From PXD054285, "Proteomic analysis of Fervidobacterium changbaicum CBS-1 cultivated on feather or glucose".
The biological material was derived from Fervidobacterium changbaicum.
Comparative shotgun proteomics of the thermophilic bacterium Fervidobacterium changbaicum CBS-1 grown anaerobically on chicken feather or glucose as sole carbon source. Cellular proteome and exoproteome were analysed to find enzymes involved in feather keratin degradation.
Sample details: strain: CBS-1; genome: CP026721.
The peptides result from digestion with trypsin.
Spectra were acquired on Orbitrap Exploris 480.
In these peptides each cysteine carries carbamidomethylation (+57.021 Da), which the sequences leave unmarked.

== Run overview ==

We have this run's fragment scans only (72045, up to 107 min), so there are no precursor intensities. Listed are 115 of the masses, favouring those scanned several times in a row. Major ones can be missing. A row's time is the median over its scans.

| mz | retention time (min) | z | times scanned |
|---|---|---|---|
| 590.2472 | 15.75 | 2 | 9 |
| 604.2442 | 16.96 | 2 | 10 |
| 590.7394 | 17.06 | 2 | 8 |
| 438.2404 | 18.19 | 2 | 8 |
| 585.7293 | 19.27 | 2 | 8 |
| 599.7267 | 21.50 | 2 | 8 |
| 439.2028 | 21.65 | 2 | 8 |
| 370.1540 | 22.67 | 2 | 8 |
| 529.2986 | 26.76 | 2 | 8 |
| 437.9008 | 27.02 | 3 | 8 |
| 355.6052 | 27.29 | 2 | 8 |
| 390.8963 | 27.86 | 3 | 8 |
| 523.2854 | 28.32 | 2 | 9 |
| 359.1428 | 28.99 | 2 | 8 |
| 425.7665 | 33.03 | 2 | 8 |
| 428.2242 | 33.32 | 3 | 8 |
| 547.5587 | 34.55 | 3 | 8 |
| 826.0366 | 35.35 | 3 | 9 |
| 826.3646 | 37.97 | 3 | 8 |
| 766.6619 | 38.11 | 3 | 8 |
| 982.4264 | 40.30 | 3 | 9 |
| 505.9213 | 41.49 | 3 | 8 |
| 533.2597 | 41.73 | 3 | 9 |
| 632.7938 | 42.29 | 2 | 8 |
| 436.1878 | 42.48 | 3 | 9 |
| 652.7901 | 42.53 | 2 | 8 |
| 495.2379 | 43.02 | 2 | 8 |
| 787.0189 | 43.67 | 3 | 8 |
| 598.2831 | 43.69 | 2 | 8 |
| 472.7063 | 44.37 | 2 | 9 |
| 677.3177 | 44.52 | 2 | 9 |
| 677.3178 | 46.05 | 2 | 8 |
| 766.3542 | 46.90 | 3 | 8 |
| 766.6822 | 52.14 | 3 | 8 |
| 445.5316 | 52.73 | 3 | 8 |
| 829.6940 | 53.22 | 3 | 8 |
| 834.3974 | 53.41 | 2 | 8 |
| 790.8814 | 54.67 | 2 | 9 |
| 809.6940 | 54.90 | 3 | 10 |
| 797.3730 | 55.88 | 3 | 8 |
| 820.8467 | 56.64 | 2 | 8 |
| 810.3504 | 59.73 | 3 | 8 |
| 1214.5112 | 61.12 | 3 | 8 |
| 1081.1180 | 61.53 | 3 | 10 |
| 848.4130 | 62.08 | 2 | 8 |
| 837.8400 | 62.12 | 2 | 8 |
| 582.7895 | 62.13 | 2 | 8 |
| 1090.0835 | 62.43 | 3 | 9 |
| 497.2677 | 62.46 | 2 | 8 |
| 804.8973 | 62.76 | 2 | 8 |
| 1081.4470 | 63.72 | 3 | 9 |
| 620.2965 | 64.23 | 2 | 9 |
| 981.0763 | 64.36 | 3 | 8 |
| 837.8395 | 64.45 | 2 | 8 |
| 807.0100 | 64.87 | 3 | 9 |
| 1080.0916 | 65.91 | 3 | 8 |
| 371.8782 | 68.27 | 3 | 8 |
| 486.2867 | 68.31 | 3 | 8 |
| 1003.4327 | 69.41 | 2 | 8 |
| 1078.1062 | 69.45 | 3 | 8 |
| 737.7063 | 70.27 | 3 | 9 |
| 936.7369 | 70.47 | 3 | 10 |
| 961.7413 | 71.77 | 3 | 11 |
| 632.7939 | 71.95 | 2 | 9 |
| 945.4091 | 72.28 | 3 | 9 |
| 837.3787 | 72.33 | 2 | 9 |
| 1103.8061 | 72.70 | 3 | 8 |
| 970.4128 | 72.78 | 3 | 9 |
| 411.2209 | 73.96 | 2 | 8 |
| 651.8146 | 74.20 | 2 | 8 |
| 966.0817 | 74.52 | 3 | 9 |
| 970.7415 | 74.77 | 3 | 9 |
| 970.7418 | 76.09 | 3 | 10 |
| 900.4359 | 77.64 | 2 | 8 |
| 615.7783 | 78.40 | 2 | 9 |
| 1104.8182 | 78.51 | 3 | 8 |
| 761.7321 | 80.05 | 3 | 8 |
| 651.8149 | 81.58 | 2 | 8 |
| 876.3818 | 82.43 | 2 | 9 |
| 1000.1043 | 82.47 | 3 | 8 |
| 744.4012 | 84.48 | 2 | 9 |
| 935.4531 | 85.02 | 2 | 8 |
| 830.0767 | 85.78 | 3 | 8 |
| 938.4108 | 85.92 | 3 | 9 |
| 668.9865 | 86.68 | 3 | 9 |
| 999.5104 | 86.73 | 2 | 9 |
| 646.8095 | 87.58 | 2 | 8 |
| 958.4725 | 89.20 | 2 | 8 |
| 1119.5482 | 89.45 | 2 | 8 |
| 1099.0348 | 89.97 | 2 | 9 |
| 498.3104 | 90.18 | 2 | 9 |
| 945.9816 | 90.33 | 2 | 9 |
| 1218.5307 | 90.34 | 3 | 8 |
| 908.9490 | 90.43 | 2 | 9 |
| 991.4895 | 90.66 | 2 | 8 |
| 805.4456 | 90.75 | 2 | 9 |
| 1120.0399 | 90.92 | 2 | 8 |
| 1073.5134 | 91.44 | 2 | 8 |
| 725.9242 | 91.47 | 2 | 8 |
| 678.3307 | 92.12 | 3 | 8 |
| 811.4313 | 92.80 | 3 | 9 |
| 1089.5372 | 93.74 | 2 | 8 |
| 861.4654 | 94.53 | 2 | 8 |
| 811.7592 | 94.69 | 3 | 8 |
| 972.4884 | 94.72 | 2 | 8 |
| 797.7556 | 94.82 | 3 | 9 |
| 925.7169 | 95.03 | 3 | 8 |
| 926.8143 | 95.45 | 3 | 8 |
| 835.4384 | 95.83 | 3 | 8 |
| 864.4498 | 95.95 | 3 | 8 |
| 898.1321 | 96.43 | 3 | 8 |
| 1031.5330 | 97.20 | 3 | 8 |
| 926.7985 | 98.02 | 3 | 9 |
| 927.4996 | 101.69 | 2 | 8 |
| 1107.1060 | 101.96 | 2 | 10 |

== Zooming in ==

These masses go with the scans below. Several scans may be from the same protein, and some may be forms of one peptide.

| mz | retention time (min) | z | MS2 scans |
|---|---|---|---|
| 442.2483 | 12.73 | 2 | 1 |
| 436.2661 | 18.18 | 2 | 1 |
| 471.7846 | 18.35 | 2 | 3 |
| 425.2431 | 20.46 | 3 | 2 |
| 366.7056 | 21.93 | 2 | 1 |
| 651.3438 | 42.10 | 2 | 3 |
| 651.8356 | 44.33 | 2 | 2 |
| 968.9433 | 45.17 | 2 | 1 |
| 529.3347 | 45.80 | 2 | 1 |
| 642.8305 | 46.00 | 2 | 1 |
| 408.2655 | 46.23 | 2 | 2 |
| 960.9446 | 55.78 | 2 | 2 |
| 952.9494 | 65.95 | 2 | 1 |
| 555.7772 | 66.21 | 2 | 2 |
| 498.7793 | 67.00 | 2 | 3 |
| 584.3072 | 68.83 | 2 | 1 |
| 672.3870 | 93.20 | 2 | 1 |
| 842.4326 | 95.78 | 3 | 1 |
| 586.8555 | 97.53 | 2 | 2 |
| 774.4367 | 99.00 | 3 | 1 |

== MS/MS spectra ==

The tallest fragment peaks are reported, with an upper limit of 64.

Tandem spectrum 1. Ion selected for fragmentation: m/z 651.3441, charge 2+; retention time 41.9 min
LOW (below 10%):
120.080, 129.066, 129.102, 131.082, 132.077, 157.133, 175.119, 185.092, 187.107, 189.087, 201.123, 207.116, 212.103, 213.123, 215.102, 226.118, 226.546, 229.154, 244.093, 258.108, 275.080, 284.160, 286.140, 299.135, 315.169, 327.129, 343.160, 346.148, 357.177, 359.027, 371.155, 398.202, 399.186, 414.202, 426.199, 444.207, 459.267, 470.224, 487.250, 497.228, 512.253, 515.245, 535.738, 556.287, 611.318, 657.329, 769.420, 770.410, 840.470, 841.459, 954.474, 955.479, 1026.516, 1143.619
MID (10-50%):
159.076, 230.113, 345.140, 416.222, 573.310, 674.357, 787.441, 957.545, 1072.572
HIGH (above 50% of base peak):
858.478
First choice: TGADVALTNGGGIR - 99%
From: Bifunctional UDP-sugar hydrolase/5'-nucleotidase (CBS1_01430, A0ABX5QQ00)
Peak labels:
175.119  y1
459.267  y5
573.310  y6
674.357  y7
787.441  y8
858.478  y9
957.545  y10
1072.572  y11
1143.619  y12
159.076  b2
230.113  b3
345.140  b4
444.207  b5
515.245  b6
556.287  y6-NH3
657.329  y7-NH3
770.410  y8-NH3
840.470  y9-H2O
841.459  y9-NH3
212.103  b3-H2O
327.129  b4-H2O
426.199  b5-H2O
131.082  a2
487.250  a6
129.066  int(GA)
187.107  int(DV-CO)
215.102  int(DV)
244.093  int(GAD)
286.140  int(ADV)
343.160  int(GADV)
357.177  int(ADVA)

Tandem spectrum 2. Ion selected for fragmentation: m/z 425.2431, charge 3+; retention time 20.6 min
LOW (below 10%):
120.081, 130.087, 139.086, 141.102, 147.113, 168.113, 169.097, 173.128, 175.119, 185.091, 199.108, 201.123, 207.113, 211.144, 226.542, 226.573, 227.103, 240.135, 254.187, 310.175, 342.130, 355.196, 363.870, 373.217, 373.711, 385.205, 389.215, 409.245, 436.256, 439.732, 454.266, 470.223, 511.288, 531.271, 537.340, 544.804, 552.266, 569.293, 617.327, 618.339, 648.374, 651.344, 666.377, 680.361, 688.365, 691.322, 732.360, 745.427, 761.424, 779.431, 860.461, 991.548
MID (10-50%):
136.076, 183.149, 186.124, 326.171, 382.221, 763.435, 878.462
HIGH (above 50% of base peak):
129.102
First choice: GKPIDPEKVYK - 99%
From: Bifunctional UDP-sugar hydrolase/5'-nucleotidase (CBS1_01430, A0ABX5QQ00)
Peak labels:
147.113  y1
310.175  y2
409.245  y3
537.340  y4
666.377  y5
763.435  y6
382.221  y6 2+
878.462  y7
439.732  y7 2+
991.548  y8
544.804  y9 2+
186.124  b2
511.288  b5
129.102  y1-H2O
130.087  y1-NH3
648.374  y5-H2O
745.427  y6-H2O
373.217  y6-H2O 2+
373.711  y6-NH3 2+
168.113  b2-H2O
169.097  b2-NH3
326.171  int(PID)
342.130  int(DPE)
355.196  int(PEK)
454.266  int(KPID)
470.223  int(DPEK)
552.266  int(PIDPE)
617.327  int(PEKVY)
680.361  int(PIDPEK)
136.076  imm. Y

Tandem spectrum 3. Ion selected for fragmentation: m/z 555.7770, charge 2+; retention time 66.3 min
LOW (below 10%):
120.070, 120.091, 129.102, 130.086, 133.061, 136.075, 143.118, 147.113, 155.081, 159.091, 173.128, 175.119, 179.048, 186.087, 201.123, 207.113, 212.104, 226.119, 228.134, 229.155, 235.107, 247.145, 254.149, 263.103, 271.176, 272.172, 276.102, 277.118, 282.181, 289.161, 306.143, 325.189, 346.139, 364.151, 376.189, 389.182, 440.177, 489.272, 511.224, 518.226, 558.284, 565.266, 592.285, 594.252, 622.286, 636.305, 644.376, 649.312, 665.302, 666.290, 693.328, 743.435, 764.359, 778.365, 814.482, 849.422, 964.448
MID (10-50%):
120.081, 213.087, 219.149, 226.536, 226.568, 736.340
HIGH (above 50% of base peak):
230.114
First choice: VFEYAATVPN - 35%
From: Bifunctional UDP-sugar hydrolase/5'-nucleotidase (CBS1_01430, A0ABX5QQ00), if the peptide is right
Peak labels:
133.061  y1
230.114  y2
247.145  b2
376.189  b3
212.104  y2-H2O
213.087  y2-NH3
592.285  b5-H2O
764.359  b7-H2O
219.149  a2
173.128  int(TV-CO)
201.123  int(TV)
207.113  int(YA-CO)
235.107  int(YA)
277.118  int(FE)
306.143  int(YAA)
346.139  int(EYA-H2O)
364.151  int(EYA)
120.081  imm. F
136.075  imm. Y

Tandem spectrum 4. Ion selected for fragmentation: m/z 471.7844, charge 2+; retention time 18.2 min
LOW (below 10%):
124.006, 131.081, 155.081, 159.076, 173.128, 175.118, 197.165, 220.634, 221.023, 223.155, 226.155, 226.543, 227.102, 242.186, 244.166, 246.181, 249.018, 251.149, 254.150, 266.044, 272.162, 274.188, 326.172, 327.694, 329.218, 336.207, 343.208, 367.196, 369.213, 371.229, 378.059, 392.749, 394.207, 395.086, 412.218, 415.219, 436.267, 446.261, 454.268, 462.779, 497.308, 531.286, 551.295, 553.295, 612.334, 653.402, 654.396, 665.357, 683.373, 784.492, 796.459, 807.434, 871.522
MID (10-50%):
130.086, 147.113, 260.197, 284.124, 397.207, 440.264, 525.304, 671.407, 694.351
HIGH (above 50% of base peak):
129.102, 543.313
First choice: ASIKPGEIK - 99%
From: Bifunctional UDP-sugar hydrolase/5'-nucleotidase (CBS1_01430, A0ABX5QQ00)
Peak labels:
147.113  y1
260.197  y2
446.261  y4
543.313  y5
671.407  y6
336.207  y6 2+
784.492  y7
392.749  y7 2+
871.522  y8
436.267  y8 2+
159.076  b2
272.162  b3
497.308  b5
683.373  b7
796.459  b8
129.102  y1-H2O
130.086  y1-NH3
242.186  y2-H2O
371.229  y3-H2O
525.304  y5-H2O
653.402  y6-H2O
327.694  y6-NH3 2+
254.150  b3-H2O
665.357  b7-H2O
131.081  a2
244.166  a3
462.779  precursor-H2O 2+
155.081  int(PG)
226.155  int(KP)
284.124  int(PGE)
329.218  int(SIK)
397.207  int(PGEI)
412.218  int(KPGE)

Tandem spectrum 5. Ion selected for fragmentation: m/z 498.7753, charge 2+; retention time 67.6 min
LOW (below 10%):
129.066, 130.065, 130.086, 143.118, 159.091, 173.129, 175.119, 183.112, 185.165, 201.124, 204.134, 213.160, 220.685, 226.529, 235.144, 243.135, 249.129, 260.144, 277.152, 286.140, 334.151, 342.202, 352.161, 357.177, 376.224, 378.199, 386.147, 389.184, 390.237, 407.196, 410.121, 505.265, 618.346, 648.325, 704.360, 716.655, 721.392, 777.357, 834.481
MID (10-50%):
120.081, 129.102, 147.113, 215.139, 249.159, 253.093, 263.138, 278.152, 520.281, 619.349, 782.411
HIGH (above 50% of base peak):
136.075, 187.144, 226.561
First choice: TLYVLEMK - 99%
From: Bifunctional UDP-sugar hydrolase/5'-nucleotidase (CBS1_01430, A0ABX5QQ00)
Peak labels:
147.113  y1
278.152  y2
407.196  y3
520.281  y4
619.349  y5
782.411  y6
215.139  b2
378.199  b3
129.102  y1-H2O
130.086  y1-NH3
260.144  y2-H2O
389.184  y3-H2O
187.144  a2
185.165  int(VL-CO)
213.160  int(VL)
235.144  int(YV-CO)
243.135  int(LE)
249.159  int(LY-CO)
263.138  int(YV)
277.152  int(LY)
342.202  int(VLE)
376.224  int(LYV)
505.265  int(YVLE)
136.075  imm. Y

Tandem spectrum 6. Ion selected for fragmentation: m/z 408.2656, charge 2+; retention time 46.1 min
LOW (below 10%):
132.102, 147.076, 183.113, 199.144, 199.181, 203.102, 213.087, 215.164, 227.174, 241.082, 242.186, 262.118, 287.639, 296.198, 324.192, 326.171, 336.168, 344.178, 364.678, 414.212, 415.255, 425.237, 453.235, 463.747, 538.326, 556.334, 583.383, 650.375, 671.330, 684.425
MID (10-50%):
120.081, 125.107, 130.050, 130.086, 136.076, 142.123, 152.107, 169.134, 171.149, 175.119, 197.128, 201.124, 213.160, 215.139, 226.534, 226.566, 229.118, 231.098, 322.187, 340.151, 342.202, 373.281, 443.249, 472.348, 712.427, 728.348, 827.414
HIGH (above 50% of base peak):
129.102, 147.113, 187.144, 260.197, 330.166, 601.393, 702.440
First choice: LTEVLIK - 99%
From: Bifunctional UDP-sugar hydrolase/5'-nucleotidase (CBS1_01430, A0ABX5QQ00)
Peak labels:
147.113  y1
260.197  y2
373.281  y3
472.348  y4
601.393  y5
702.440  y6
215.139  b2
344.178  b3
443.249  b4
556.334  b5
129.102  y1-H2O
130.086  y1-NH3
242.186  y2-H2O
583.383  y5-H2O
684.425  y6-H2O
197.128  b2-H2O
326.171  b3-H2O
425.237  b4-H2O
538.326  b5-H2O
187.144  a2
415.255  a4
199.181  int(LI-CO)
201.124  int(EV-CO)
203.102  int(TE-CO)
213.087  int(TE-H2O)
213.160  int(VL)
227.174  int(LI)
229.118  int(EV)
231.098  int(TE)
324.192  int(EVL-H2O)
330.166  int(TEV)
342.202  int(EVL)

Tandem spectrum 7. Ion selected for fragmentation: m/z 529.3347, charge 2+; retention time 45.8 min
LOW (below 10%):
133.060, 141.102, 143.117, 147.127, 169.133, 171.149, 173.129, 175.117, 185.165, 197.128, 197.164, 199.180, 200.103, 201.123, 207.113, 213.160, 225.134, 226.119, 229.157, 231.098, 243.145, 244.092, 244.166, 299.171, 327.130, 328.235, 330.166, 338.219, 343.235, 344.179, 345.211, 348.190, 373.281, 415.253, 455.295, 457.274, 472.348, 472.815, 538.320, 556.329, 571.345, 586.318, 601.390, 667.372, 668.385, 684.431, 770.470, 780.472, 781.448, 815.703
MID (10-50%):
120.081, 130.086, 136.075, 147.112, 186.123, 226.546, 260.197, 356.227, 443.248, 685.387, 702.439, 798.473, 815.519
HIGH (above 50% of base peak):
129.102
Relative to scan 6, this peptide measures about 242.14 Da heavier. Recurring here: scan 6's y1, y2, y3, y4, y5 and y6. Moved by the same mass: scan 6's b2 to 457.274 (b5 here), b3 to 586.318 (b6 here), b4 to 685.387 (b7 here), b5 to 798.473 (b8 here).
First choice: GGKLTEVLIK - 99%
From: Bifunctional UDP-sugar hydrolase/5'-nucleotidase (CBS1_01430, A0ABX5QQ00)
Peak labels:
147.112  y1
260.197  y2
373.281  y3
472.348  y4
601.390  y5
702.439  y6
815.519  y7
243.145  b3
356.227  b4
457.274  b5
586.318  b6
685.387  b7
798.473  b8
129.102  y1-H2O
130.086  y1-NH3
684.431  y6-H2O
225.134  b3-H2O
226.119  b3-NH3
338.219  b4-H2O
667.372  b7-H2O
781.448  b8-NH3
328.235  a4
770.470  a8
185.165  int(VL-CO)
186.123  int(GK)
213.160  int(VL)
231.098  int(TE)
330.166  int(TEV)
343.235  int(KLT)
344.179  int(LTE)
443.248  int(LTEV)

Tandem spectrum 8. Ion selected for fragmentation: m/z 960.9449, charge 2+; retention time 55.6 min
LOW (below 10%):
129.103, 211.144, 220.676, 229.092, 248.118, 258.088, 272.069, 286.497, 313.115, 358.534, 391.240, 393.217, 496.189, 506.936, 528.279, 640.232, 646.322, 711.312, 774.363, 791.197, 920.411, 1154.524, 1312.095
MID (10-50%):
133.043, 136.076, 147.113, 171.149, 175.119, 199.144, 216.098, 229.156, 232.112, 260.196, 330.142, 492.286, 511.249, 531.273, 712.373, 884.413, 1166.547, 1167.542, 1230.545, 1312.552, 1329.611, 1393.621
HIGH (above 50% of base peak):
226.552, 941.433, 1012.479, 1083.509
First choice: VVTNNYM(ox)AAGGDGYTMLK - 99%
From: Bifunctional UDP-sugar hydrolase/5'-nucleotidase (CBS1_01430, A0ABX5QQ00)
Peak labels:
147.113  y1
260.196  y2
391.240  y3
492.286  y4
712.373  y6
884.413  y8
941.433  y9
1012.479  y10
1083.509  y11
1230.545  y12
1393.621  y13
199.144  b2
528.279  b5
129.103  y1-H2O
1166.547  y12-CH4SO
1329.611  y13-CH4SO
511.249  b5-NH3
171.149  a2
216.098  int(TN)
229.092  int(NN)
330.142  int(TNN)
496.189  int(NYM(ox)A)
136.076  imm. Y
1167.542  y12-CH4SO isotope

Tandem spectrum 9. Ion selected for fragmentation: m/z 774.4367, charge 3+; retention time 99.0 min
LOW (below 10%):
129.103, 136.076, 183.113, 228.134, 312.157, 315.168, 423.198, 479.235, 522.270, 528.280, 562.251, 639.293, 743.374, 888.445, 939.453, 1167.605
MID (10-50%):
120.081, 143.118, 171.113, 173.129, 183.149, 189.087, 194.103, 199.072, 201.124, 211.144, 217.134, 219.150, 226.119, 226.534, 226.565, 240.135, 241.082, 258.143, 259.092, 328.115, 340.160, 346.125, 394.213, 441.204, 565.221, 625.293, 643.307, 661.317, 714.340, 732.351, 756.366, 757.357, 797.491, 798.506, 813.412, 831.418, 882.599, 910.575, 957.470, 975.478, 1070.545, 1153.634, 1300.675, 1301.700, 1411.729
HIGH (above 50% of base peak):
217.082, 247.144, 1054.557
First choice: IRDVLTVLPFGNTLYVLEMK - 45%
From: Bifunctional UDP-sugar hydrolase/5'-nucleotidase (CBS1_01430, A0ABX5QQ00), if the peptide is right
Peak labels:
1167.605  y10
1411.729  y12
797.491  b7
910.575  b8
129.103  y1-H2O
120.081  imm. F
136.076  imm. Y

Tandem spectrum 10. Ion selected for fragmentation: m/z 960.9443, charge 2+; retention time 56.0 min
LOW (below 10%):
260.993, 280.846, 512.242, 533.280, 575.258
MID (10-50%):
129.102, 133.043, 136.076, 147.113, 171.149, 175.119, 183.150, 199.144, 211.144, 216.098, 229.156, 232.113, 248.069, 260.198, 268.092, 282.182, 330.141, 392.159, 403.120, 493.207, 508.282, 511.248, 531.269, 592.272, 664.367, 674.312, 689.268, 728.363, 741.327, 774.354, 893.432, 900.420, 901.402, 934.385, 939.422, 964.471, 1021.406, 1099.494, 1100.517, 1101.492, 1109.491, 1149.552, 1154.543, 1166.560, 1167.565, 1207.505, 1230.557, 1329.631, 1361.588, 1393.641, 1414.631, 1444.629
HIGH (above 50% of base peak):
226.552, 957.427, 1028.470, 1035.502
Same precursor as scan 8 and at about the same time. A modification may sit on another residue here, which would move the fragments between the two sites. Shared peaks include scan 8's b2, y1, y2 and y12.
First choice: VVTNNYMAAGGDGYTM(ox)LK - 99%
From: Bifunctional UDP-sugar hydrolase/5'-nucleotidase (CBS1_01430, A0ABX5QQ00)
Peak labels:
147.113  y1
260.198  y2
508.282  y4
728.363  y6
900.420  y8
957.427  y9
1028.470  y10
1099.494  y11
1230.557  y12
199.144  b2
893.432  b8
964.471  b9
129.102  y1-H2O
664.367  y6-CH4SO
939.422  y9-H2O
1166.560  y12-CH4SO
282.182  b3-H2O
511.248  b5-NH3
674.312  b6-NH3
171.149  a2
330.141  int(TNN)
392.159  int(NNY)
493.207  int(TNNY)
136.076  imm. Y
1167.565  y12-CH4SO isotope

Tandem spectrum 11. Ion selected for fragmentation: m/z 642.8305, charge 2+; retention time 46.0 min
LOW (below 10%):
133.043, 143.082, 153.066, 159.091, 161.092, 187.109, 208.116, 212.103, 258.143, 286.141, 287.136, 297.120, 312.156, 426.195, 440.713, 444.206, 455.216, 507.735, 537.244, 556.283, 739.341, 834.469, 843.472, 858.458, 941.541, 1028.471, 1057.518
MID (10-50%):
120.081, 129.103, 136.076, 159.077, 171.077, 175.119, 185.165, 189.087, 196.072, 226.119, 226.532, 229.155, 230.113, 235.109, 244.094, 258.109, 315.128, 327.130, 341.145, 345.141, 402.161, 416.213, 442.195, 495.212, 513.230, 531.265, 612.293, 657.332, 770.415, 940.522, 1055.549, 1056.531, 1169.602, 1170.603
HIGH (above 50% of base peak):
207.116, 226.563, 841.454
Against scan 1, this peptide measures about 17.03 Da lighter. Recurring here: scan 1's b2, b3, b4, b5 and y1. Moved by the same mass: that scan's y6 to 556.283, y7 to 657.332, y8 to 770.415, y9 to 841.454, y10 to 940.522.
First choice: TGADVALTN(-nh3)GGGIR - 70%
From: Bifunctional UDP-sugar hydrolase/5'-nucleotidase (CBS1_01430, A0ABX5QQ00), if the peptide is right
Peak labels:
175.119  y1
556.283  y6
657.332  y7
770.415  y8
841.454  y9
940.522  y10
1055.549  y11
159.077  b2
230.113  b3
345.141  b4
444.206  b5
212.103  b3-H2O
327.130  b4-H2O
426.195  b5-H2O
416.213  a5
244.094  int(GAD)
286.141  int(ADV)
312.156  int(LTN(-nh3))

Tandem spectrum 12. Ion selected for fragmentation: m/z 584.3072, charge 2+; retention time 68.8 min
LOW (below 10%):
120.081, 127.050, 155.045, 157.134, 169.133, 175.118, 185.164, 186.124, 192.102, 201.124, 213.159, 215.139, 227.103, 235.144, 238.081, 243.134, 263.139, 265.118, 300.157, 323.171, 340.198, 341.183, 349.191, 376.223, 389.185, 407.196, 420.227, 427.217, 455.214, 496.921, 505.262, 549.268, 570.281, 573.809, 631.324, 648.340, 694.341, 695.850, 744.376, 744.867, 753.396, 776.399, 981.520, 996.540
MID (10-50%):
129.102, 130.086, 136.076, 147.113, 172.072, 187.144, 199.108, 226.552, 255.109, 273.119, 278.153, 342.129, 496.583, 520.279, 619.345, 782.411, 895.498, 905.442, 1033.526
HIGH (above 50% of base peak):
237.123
Relative to scan 5, the neutral mass is about 171.06 Da heavier. Recurring here: scan 5's y1, y2, y3, y4, y5 and y6. Shifted by that mass: scan 5's b3 to 549.268 (b5 here).
First choice: GNTLYVLEMK - 99%
From: Bifunctional UDP-sugar hydrolase/5'-nucleotidase (CBS1_01430, A0ABX5QQ00)
Peak labels:
147.113  y1
278.153  y2
407.196  y3
520.279  y4
619.345  y5
782.411  y6
895.498  y7
996.540  y8
172.072  b2
273.119  b3
549.268  b5
648.340  b6
129.102  y1-H2O
130.086  y1-NH3
389.185  y3-H2O
155.045  b2-NH3
255.109  b3-H2O
376.223  int(LYV)
505.262  int(YVLE)
136.076  imm. Y

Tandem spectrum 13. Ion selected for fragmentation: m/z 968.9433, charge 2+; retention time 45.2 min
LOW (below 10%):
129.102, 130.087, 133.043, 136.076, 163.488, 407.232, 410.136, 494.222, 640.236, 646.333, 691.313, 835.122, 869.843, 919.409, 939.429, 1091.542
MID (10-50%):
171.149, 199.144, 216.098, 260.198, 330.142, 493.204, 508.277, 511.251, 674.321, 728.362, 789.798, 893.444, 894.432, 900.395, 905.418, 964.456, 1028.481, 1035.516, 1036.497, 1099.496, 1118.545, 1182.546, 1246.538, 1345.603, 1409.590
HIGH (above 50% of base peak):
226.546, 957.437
Relative to scan 8, the neutral mass is about 16.00 Da heavier. The peaks in common include scan 8's b2 and y2. Shifted by that mass: that scan's y3 to 407.232, y4 to 508.277, y6 to 728.362, y9 to 957.437, y10 to 1028.481.
First choice: VVTNNYM(ox)AAGGDGYTM(ox)LK - 99%
From: Bifunctional UDP-sugar hydrolase/5'-nucleotidase (CBS1_01430, A0ABX5QQ00)
Peak labels:
260.198  y2
407.232  y3
508.277  y4
728.362  y6
957.437  y9
1028.481  y10
1099.496  y11
1246.538  y12
1409.590  y13
919.409  y17 2+
199.144  b2
129.102  y1-H2O
130.087  y1-NH3
939.429  y9-H2O
1035.516  y11-CH4SO
1182.546  y12-CH4SO
1345.603  y13-CH4SO
511.251  b5-NH3
674.321  b6-NH3
171.149  a2
216.098  int(TN)
330.142  int(TNN)
493.204  int(TNNY)
136.076  imm. Y

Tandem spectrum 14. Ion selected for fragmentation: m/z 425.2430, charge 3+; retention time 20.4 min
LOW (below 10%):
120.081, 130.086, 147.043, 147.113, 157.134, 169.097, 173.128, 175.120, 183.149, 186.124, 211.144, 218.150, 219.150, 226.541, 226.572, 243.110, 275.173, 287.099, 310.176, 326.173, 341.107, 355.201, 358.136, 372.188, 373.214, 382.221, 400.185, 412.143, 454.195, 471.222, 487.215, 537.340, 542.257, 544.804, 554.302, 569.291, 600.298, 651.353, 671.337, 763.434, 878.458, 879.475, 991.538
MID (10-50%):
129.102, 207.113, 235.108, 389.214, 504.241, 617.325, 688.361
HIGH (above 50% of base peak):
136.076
Same precursor as scan 2 and at about the same time. The peaks in common include that scan's y1, y2, y4, y6, y6 2+, y7, y8 and y9 2+.
First choice: GKPIDPEKVYK - 99%
From: Bifunctional UDP-sugar hydrolase/5'-nucleotidase (CBS1_01430, A0ABX5QQ00)
Peak labels:
147.113  y1
310.176  y2
537.340  y4
763.434  y6
382.221  y6 2+
878.458  y7
991.538  y8
544.804  y9 2+
186.124  b2
129.102  y1-H2O
130.086  y1-NH3
373.214  y6-H2O 2+
169.097  b2-NH3
326.173  int(PID)
355.201  int(PEK)
617.325  int(PEKVY)
136.076  imm. Y

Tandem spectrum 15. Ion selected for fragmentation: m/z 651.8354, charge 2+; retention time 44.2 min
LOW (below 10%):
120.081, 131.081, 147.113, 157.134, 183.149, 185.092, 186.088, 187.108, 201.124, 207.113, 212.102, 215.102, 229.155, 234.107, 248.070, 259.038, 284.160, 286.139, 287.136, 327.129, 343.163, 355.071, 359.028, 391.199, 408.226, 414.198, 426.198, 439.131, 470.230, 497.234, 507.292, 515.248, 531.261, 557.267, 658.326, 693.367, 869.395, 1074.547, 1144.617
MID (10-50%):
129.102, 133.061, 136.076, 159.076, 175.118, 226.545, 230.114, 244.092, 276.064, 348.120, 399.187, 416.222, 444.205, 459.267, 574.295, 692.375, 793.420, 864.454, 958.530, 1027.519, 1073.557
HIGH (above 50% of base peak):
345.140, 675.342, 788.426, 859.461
Against scan 1, the neutral mass is about 0.98 Da heavier. Shared peaks include that scan's b2, b3, b4, b5, b6, y1 and y5. Moved by the same mass: that scan's y6 to 574.295, y7 to 675.342, y8 to 788.426, y9 to 859.461, y10 to 958.530.
First choice: TGADVALTN(deam)GGGIR - 99%
From: Bifunctional UDP-sugar hydrolase/5'-nucleotidase (CBS1_01430, A0ABX5QQ00)
Peak labels:
175.118  y1
459.267  y5
574.295  y6
675.342  y7
788.426  y8
859.461  y9
958.530  y10
1073.557  y11
159.076  b2
230.114  b3
345.140  b4
444.205  b5
515.248  b6
557.267  y6-NH3
212.102  b3-H2O
327.129  b4-H2O
426.198  b5-H2O
497.234  b6-H2O
131.081  a2
187.108  int(DV-CO)
215.102  int(DV)
244.092  int(GAD)
286.139  int(ADV)
343.163  int(GADV)

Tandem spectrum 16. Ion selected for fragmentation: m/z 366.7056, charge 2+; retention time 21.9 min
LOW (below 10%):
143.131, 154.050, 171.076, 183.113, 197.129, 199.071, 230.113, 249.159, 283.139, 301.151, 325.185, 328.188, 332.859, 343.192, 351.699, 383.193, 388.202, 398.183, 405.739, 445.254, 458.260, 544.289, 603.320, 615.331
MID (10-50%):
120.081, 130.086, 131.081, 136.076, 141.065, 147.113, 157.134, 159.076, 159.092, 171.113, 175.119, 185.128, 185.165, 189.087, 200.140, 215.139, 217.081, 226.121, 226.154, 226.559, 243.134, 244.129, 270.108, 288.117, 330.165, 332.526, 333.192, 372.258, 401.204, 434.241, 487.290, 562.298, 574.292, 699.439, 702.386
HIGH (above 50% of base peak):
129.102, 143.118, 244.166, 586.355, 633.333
First choice: VAGATWK - 98%
From: Bifunctional UDP-sugar hydrolase/5'-nucleotidase (CBS1_01430, A0ABX5QQ00)
Peak labels:
147.113  y1
333.192  y2
434.241  y3
562.298  y5
633.333  y6
171.113  b2
129.102  y1-H2O
130.086  y1-NH3
544.289  y5-H2O
143.118  a2
200.140  a3
230.113  int(GAT)
301.151  int(AGAT)
159.092  imm. W

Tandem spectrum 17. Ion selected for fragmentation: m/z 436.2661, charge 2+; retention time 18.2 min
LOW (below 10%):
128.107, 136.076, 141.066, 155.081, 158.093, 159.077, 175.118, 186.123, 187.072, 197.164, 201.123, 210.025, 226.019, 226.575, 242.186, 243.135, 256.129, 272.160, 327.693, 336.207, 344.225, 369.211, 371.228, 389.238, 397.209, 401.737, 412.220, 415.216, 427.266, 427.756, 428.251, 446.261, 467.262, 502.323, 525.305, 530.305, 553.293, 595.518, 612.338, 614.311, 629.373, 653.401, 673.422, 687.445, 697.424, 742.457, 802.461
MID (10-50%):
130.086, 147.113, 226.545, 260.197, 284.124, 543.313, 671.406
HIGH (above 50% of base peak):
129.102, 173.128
Relative to scan 4, the neutral mass is about 71.04 Da lighter. Recurring here: scan 4's y1, y2, y4, y5, y6 and y6 2+. Shifted by that mass: scan 4's b3 to 201.123 (b2 here), b7 to 612.338 (b6 here).
First choice: SIKPGEIK - 99%
From: Bifunctional UDP-sugar hydrolase/5'-nucleotidase (CBS1_01430, A0ABX5QQ00)
Peak labels:
147.113  y1
260.197  y2
389.238  y3
446.261  y4
543.313  y5
272.160  y5 2+
671.406  y6
336.207  y6 2+
201.123  b2
612.338  b6
129.102  y1-H2O
130.086  y1-NH3
242.186  y2-H2O
371.228  y3-H2O
428.251  y4-H2O
525.305  y5-H2O
653.401  y6-H2O
327.693  y6-NH3 2+
173.128  a2
427.756  precursor-NH3 2+
155.081  int(PG)
159.077  int(GE-CO)
187.072  int(GE)
243.135  int(EI)
284.124  int(PGE)
397.209  int(PGEI)
412.220  int(KPGE)

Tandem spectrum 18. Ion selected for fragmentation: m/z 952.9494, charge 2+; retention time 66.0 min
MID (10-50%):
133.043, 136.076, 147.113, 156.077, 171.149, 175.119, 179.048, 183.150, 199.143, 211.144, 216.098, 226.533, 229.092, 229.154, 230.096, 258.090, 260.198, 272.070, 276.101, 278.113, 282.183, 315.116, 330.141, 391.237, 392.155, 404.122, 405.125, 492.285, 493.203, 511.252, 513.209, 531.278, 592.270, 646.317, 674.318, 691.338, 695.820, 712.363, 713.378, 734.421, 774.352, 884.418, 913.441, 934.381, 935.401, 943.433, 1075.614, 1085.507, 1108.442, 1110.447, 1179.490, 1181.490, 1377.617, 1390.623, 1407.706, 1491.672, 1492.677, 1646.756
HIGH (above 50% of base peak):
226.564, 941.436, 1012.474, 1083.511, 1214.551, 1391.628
Against scan 10, the neutral mass is about 15.99 Da lighter. Shared peaks include scan 10's b2, y1 and y2. Shifted by that mass: scan 10's y4 to 492.285, y6 to 712.363, y8 to 884.418, y9 to 941.436, y10 to 1012.474.
First choice: VVTNNYMAAGGDGYTMLK - 99%
From: Bifunctional UDP-sugar hydrolase/5'-nucleotidase (CBS1_01430, A0ABX5QQ00)
Peak labels:
147.113  y1
260.198  y2
391.237  y3
492.285  y4
712.363  y6
884.418  y8
941.436  y9
1012.474  y10
1083.511  y11
1214.551  y12
1377.617  y13
1491.672  y14
199.143  b2
691.338  b6
282.183  b3-H2O
511.252  b5-NH3
674.318  b6-NH3
171.149  a2
216.098  int(TN)
229.092  int(NN)
278.113  int(NY)
330.141  int(TNN)
392.155  int(NNY)
493.203  int(TNNY)
136.076  imm. Y
1492.677  y14 isotope

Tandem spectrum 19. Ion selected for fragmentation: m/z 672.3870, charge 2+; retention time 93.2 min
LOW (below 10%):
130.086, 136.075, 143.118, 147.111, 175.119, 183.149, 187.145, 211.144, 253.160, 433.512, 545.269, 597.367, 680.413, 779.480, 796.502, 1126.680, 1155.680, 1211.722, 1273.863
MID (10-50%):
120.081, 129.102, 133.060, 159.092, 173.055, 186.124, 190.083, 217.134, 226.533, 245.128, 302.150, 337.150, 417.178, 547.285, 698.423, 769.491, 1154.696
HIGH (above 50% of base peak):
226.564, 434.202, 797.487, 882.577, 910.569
First choice: IRDVLTVLPFGN - 99%
From: Bifunctional UDP-sugar hydrolase/5'-nucleotidase (CBS1_01430, A0ABX5QQ00)
Peak labels:
133.060  y1
190.083  y2
337.150  y3
434.202  y4
547.285  y5
597.367  b5
698.423  b6
797.487  b7
910.569  b8
1154.696  b10
1211.722  b11
173.055  y2-NH3
417.178  y4-NH3
680.413  b6-H2O
779.480  b7-H2O
769.491  a7
882.577  a8
183.149  int(LP-CO)
211.144  int(LP)
217.134  int(PF-CO)
245.128  int(PF)
302.150  int(PFG)
120.081  imm. F

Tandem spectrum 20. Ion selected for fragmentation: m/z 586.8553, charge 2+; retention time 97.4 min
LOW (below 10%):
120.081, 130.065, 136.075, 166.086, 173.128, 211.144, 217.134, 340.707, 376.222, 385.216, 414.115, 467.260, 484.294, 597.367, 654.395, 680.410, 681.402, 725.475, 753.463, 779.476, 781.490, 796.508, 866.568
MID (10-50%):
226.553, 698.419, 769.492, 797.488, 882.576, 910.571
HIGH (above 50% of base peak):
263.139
Against scan 19, this peptide measures about 171.06 Da lighter. Recurring here: scan 19's b5, b6, b7 and b8. Moved by the same mass: scan 19's y3 to 166.086 (y1 here), y4 to 263.139 (y2 here), y5 to 376.222 (y3 here).
First choice: IRDVLTVLPF - 99%
From: Bifunctional UDP-sugar hydrolase/5'-nucleotidase (CBS1_01430, A0ABX5QQ00)
Peak labels:
166.086  y1
263.139  y2
376.222  y3
385.216  b3
597.367  b5
698.419  b6
797.488  b7
910.571  b8
467.260  b4-NH3
680.410  b6-H2O
340.707  b6-H2O 2+
779.476  b7-H2O
769.492  a7
882.576  a8
211.144  int(LP)
120.081  imm. F

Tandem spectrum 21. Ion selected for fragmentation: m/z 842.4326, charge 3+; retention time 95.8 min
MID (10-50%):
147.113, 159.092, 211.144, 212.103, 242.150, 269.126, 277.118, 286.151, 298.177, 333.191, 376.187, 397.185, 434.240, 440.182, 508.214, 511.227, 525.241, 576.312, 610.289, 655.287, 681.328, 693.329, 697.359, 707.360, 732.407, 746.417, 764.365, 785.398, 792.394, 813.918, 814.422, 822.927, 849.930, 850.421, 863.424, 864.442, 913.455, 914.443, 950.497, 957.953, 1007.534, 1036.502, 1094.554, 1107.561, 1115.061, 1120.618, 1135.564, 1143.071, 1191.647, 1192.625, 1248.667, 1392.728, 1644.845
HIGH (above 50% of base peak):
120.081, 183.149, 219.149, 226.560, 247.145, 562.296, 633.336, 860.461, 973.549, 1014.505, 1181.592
Relative to scan 16, the neutral mass is about 1792.88 Da heavier. Recurring here: that scan's y1, y2, y3, y5 and y6.
First choice: VFEYAATVPNGQGAFLQVAGATWK - 99%
From: Bifunctional UDP-sugar hydrolase/5'-nucleotidase (CBS1_01430, A0ABX5QQ00)
Peak labels:
147.113  y1
333.191  y2
434.240  y3
562.296  y5
633.336  y6
732.407  y7
860.461  y8
973.549  y9
1120.618  y10
1191.647  y11
1248.667  y12
1644.845  y16
822.927  y16 2+
247.145  b2
376.187  b3
610.289  b5
681.328  b6
813.918  y16-H2O 2+
814.422  y16-NH3 2+
764.365  b7-H2O
863.424  b8-H2O
219.149  a2
212.103  int(PN)
242.150  int(LQ)
269.126  int(PNG)
277.118  int(FE)
298.177  int(TVP)
397.185  int(PNGQ)
440.182  int(FEY)
525.241  int(PNGQGA)
120.081  imm. F
159.092  imm. W

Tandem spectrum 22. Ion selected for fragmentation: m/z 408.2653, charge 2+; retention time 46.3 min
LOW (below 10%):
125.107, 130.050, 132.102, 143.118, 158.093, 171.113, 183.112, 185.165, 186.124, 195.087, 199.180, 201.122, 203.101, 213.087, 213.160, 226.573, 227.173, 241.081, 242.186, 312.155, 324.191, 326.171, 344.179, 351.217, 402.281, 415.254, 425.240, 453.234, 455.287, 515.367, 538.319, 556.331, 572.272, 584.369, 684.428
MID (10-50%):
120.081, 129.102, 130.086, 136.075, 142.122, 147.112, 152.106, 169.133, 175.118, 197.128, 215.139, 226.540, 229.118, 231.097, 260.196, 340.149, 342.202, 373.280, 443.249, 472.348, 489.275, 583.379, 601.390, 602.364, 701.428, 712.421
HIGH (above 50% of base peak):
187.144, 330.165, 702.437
The same precursor as scan 6 and at about the same time. Shared peaks include scan 6's b4, b5, y1, y2, y3, y4, y5 and y6.
First choice: LTEVLIK - 99%
From: Bifunctional UDP-sugar hydrolase/5'-nucleotidase (CBS1_01430, A0ABX5QQ00)
Peak labels:
147.112  y1
260.196  y2
373.280  y3
472.348  y4
601.390  y5
702.437  y6
215.139  b2
344.179  b3
443.249  b4
556.331  b5
129.102  y1-H2O
130.086  y1-NH3
242.186  y2-H2O
583.379  y5-H2O
584.369  y5-NH3
684.428  y6-H2O
197.128  b2-H2O
326.171  b3-H2O
425.240  b4-H2O
538.319  b5-H2O
187.144  a2
415.254  a4
185.165  int(VL-CO)
199.180  int(LI-CO)
201.122  int(EV-CO)
203.101  int(TE-CO)
213.087  int(TE-H2O)
213.160  int(VL)
227.173  int(LI)
229.118  int(EV)
231.097  int(TE)
312.155  int(TEV-H2O)
324.191  int(EVL-H2O)
330.165  int(TEV)
342.202  int(EVL)
455.287  int(EVLI)

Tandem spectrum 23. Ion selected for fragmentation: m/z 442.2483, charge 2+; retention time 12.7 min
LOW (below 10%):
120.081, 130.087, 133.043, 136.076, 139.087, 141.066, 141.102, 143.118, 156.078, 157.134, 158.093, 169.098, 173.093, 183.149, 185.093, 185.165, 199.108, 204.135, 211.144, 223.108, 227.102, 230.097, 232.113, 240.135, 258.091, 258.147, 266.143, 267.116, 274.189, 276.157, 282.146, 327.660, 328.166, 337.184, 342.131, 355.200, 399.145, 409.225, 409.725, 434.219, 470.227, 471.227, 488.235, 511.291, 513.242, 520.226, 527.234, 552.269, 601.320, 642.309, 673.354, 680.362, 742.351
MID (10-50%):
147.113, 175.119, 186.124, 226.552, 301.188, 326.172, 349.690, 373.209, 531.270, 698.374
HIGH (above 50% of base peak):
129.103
Compared with scan 14, this peptide measures about 390.23 Da lighter. Recurring here: that scan's b2 and y1. Moved by the same mass, divided by the ion's charge: scan 14's y6 to 373.209 (y3 here), y7 to 488.235 (y4 here), y8 to 601.320 (y5 here), y9 2+ to 349.690 (y6 2+ here).
First choice: GKPIDPEK - 99%
From: Bifunctional UDP-sugar hydrolase/5'-nucleotidase (CBS1_01430, A0ABX5QQ00)
Peak labels:
147.113  y1
276.157  y2
373.209  y3
488.235  y4
601.320  y5
698.374  y6
349.690  y6 2+
186.124  b2
511.291  b5
129.103  y1-H2O
130.087  y1-NH3
258.147  y2-H2O
355.200  y3-H2O
470.227  y4-H2O
680.362  y6-H2O
169.098  b2-NH3
326.172  int(PID)
342.131  int(DPE)
552.269  int(PIDPE)

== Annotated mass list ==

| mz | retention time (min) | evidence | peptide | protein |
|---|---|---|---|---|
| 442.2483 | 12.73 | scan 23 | GKPIDPEK | Bifunctional UDP-sugar hydrolase/5'-nucleotidase (A0ABX5QQ00) |
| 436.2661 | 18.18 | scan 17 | SIKPGEIK | Bifunctional UDP-sugar hydrolase/5'-nucleotidase (A0ABX5QQ00) |
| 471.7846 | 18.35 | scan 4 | ASIKPGEIK | Bifunctional UDP-sugar hydrolase/5'-nucleotidase (A0ABX5QQ00) |
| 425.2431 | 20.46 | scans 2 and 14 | GKPIDPEKVYK | Bifunctional UDP-sugar hydrolase/5'-nucleotidase (A0ABX5QQ00) |
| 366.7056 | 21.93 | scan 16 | VAGATWK | Bifunctional UDP-sugar hydrolase/5'-nucleotidase (A0ABX5QQ00) |
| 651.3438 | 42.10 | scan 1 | TGADVALTNGGGIR | Bifunctional UDP-sugar hydrolase/5'-nucleotidase (A0ABX5QQ00) |
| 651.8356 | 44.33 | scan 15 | TGADVALTN(deam)GGGIR | Bifunctional UDP-sugar hydrolase/5'-nucleotidase (A0ABX5QQ00) |
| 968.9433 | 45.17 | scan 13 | VVTNNYM(ox)AAGGDGYTM(ox)LK | Bifunctional UDP-sugar hydrolase/5'-nucleotidase (A0ABX5QQ00) |
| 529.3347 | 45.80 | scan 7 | GGKLTEVLIK | Bifunctional UDP-sugar hydrolase/5'-nucleotidase (A0ABX5QQ00) |
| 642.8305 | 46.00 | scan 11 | TGADVALTN(-nh3)GGGIR (uncertain) | Bifunctional UDP-sugar hydrolase/5'-nucleotidase (A0ABX5QQ00), if the peptide is right |
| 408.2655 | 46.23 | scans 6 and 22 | LTEVLIK | Bifunctional UDP-sugar hydrolase/5'-nucleotidase (A0ABX5QQ00) |
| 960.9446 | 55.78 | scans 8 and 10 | VVTNNYM(ox)AAGGDGYTMLK | Bifunctional UDP-sugar hydrolase/5'-nucleotidase (A0ABX5QQ00) |
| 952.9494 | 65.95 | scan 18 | VVTNNYMAAGGDGYTMLK | Bifunctional UDP-sugar hydrolase/5'-nucleotidase (A0ABX5QQ00) |
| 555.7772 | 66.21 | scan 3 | VFEYAATVPN (only a guess) | Bifunctional UDP-sugar hydrolase/5'-nucleotidase (A0ABX5QQ00), if the peptide is right |
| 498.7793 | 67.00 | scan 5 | TLYVLEMK | Bifunctional UDP-sugar hydrolase/5'-nucleotidase (A0ABX5QQ00) |
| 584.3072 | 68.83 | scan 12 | GNTLYVLEMK | Bifunctional UDP-sugar hydrolase/5'-nucleotidase (A0ABX5QQ00) |
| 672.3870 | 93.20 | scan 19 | IRDVLTVLPFGN | Bifunctional UDP-sugar hydrolase/5'-nucleotidase (A0ABX5QQ00) |
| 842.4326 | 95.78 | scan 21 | VFEYAATVPNGQGAFLQVAGATWK | Bifunctional UDP-sugar hydrolase/5'-nucleotidase (A0ABX5QQ00) |
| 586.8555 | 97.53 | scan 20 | IRDVLTVLPF | Bifunctional UDP-sugar hydrolase/5'-nucleotidase (A0ABX5QQ00) |
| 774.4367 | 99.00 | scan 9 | IRDVLTVLPFGNTLYVLEMK (only a guess) | Bifunctional UDP-sugar hydrolase/5'-nucleotidase (A0ABX5QQ00), if the peptide is right |

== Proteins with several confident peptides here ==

- Scans 1, 2, 4, 5, 6, 7, 8, 10, 12, 13, 14, 15, 16, 17, 18, 19, 20, 21, 22 and 23: 14 peptides of Bifunctional UDP-sugar hydrolase/5'-nucleotidase (CBS1_01430, A0ABX5QQ00). These scans cover residues 356-398, 405-428 and 431-469 of its 508 residues. Scans 3, 9 and 11 may belong here too.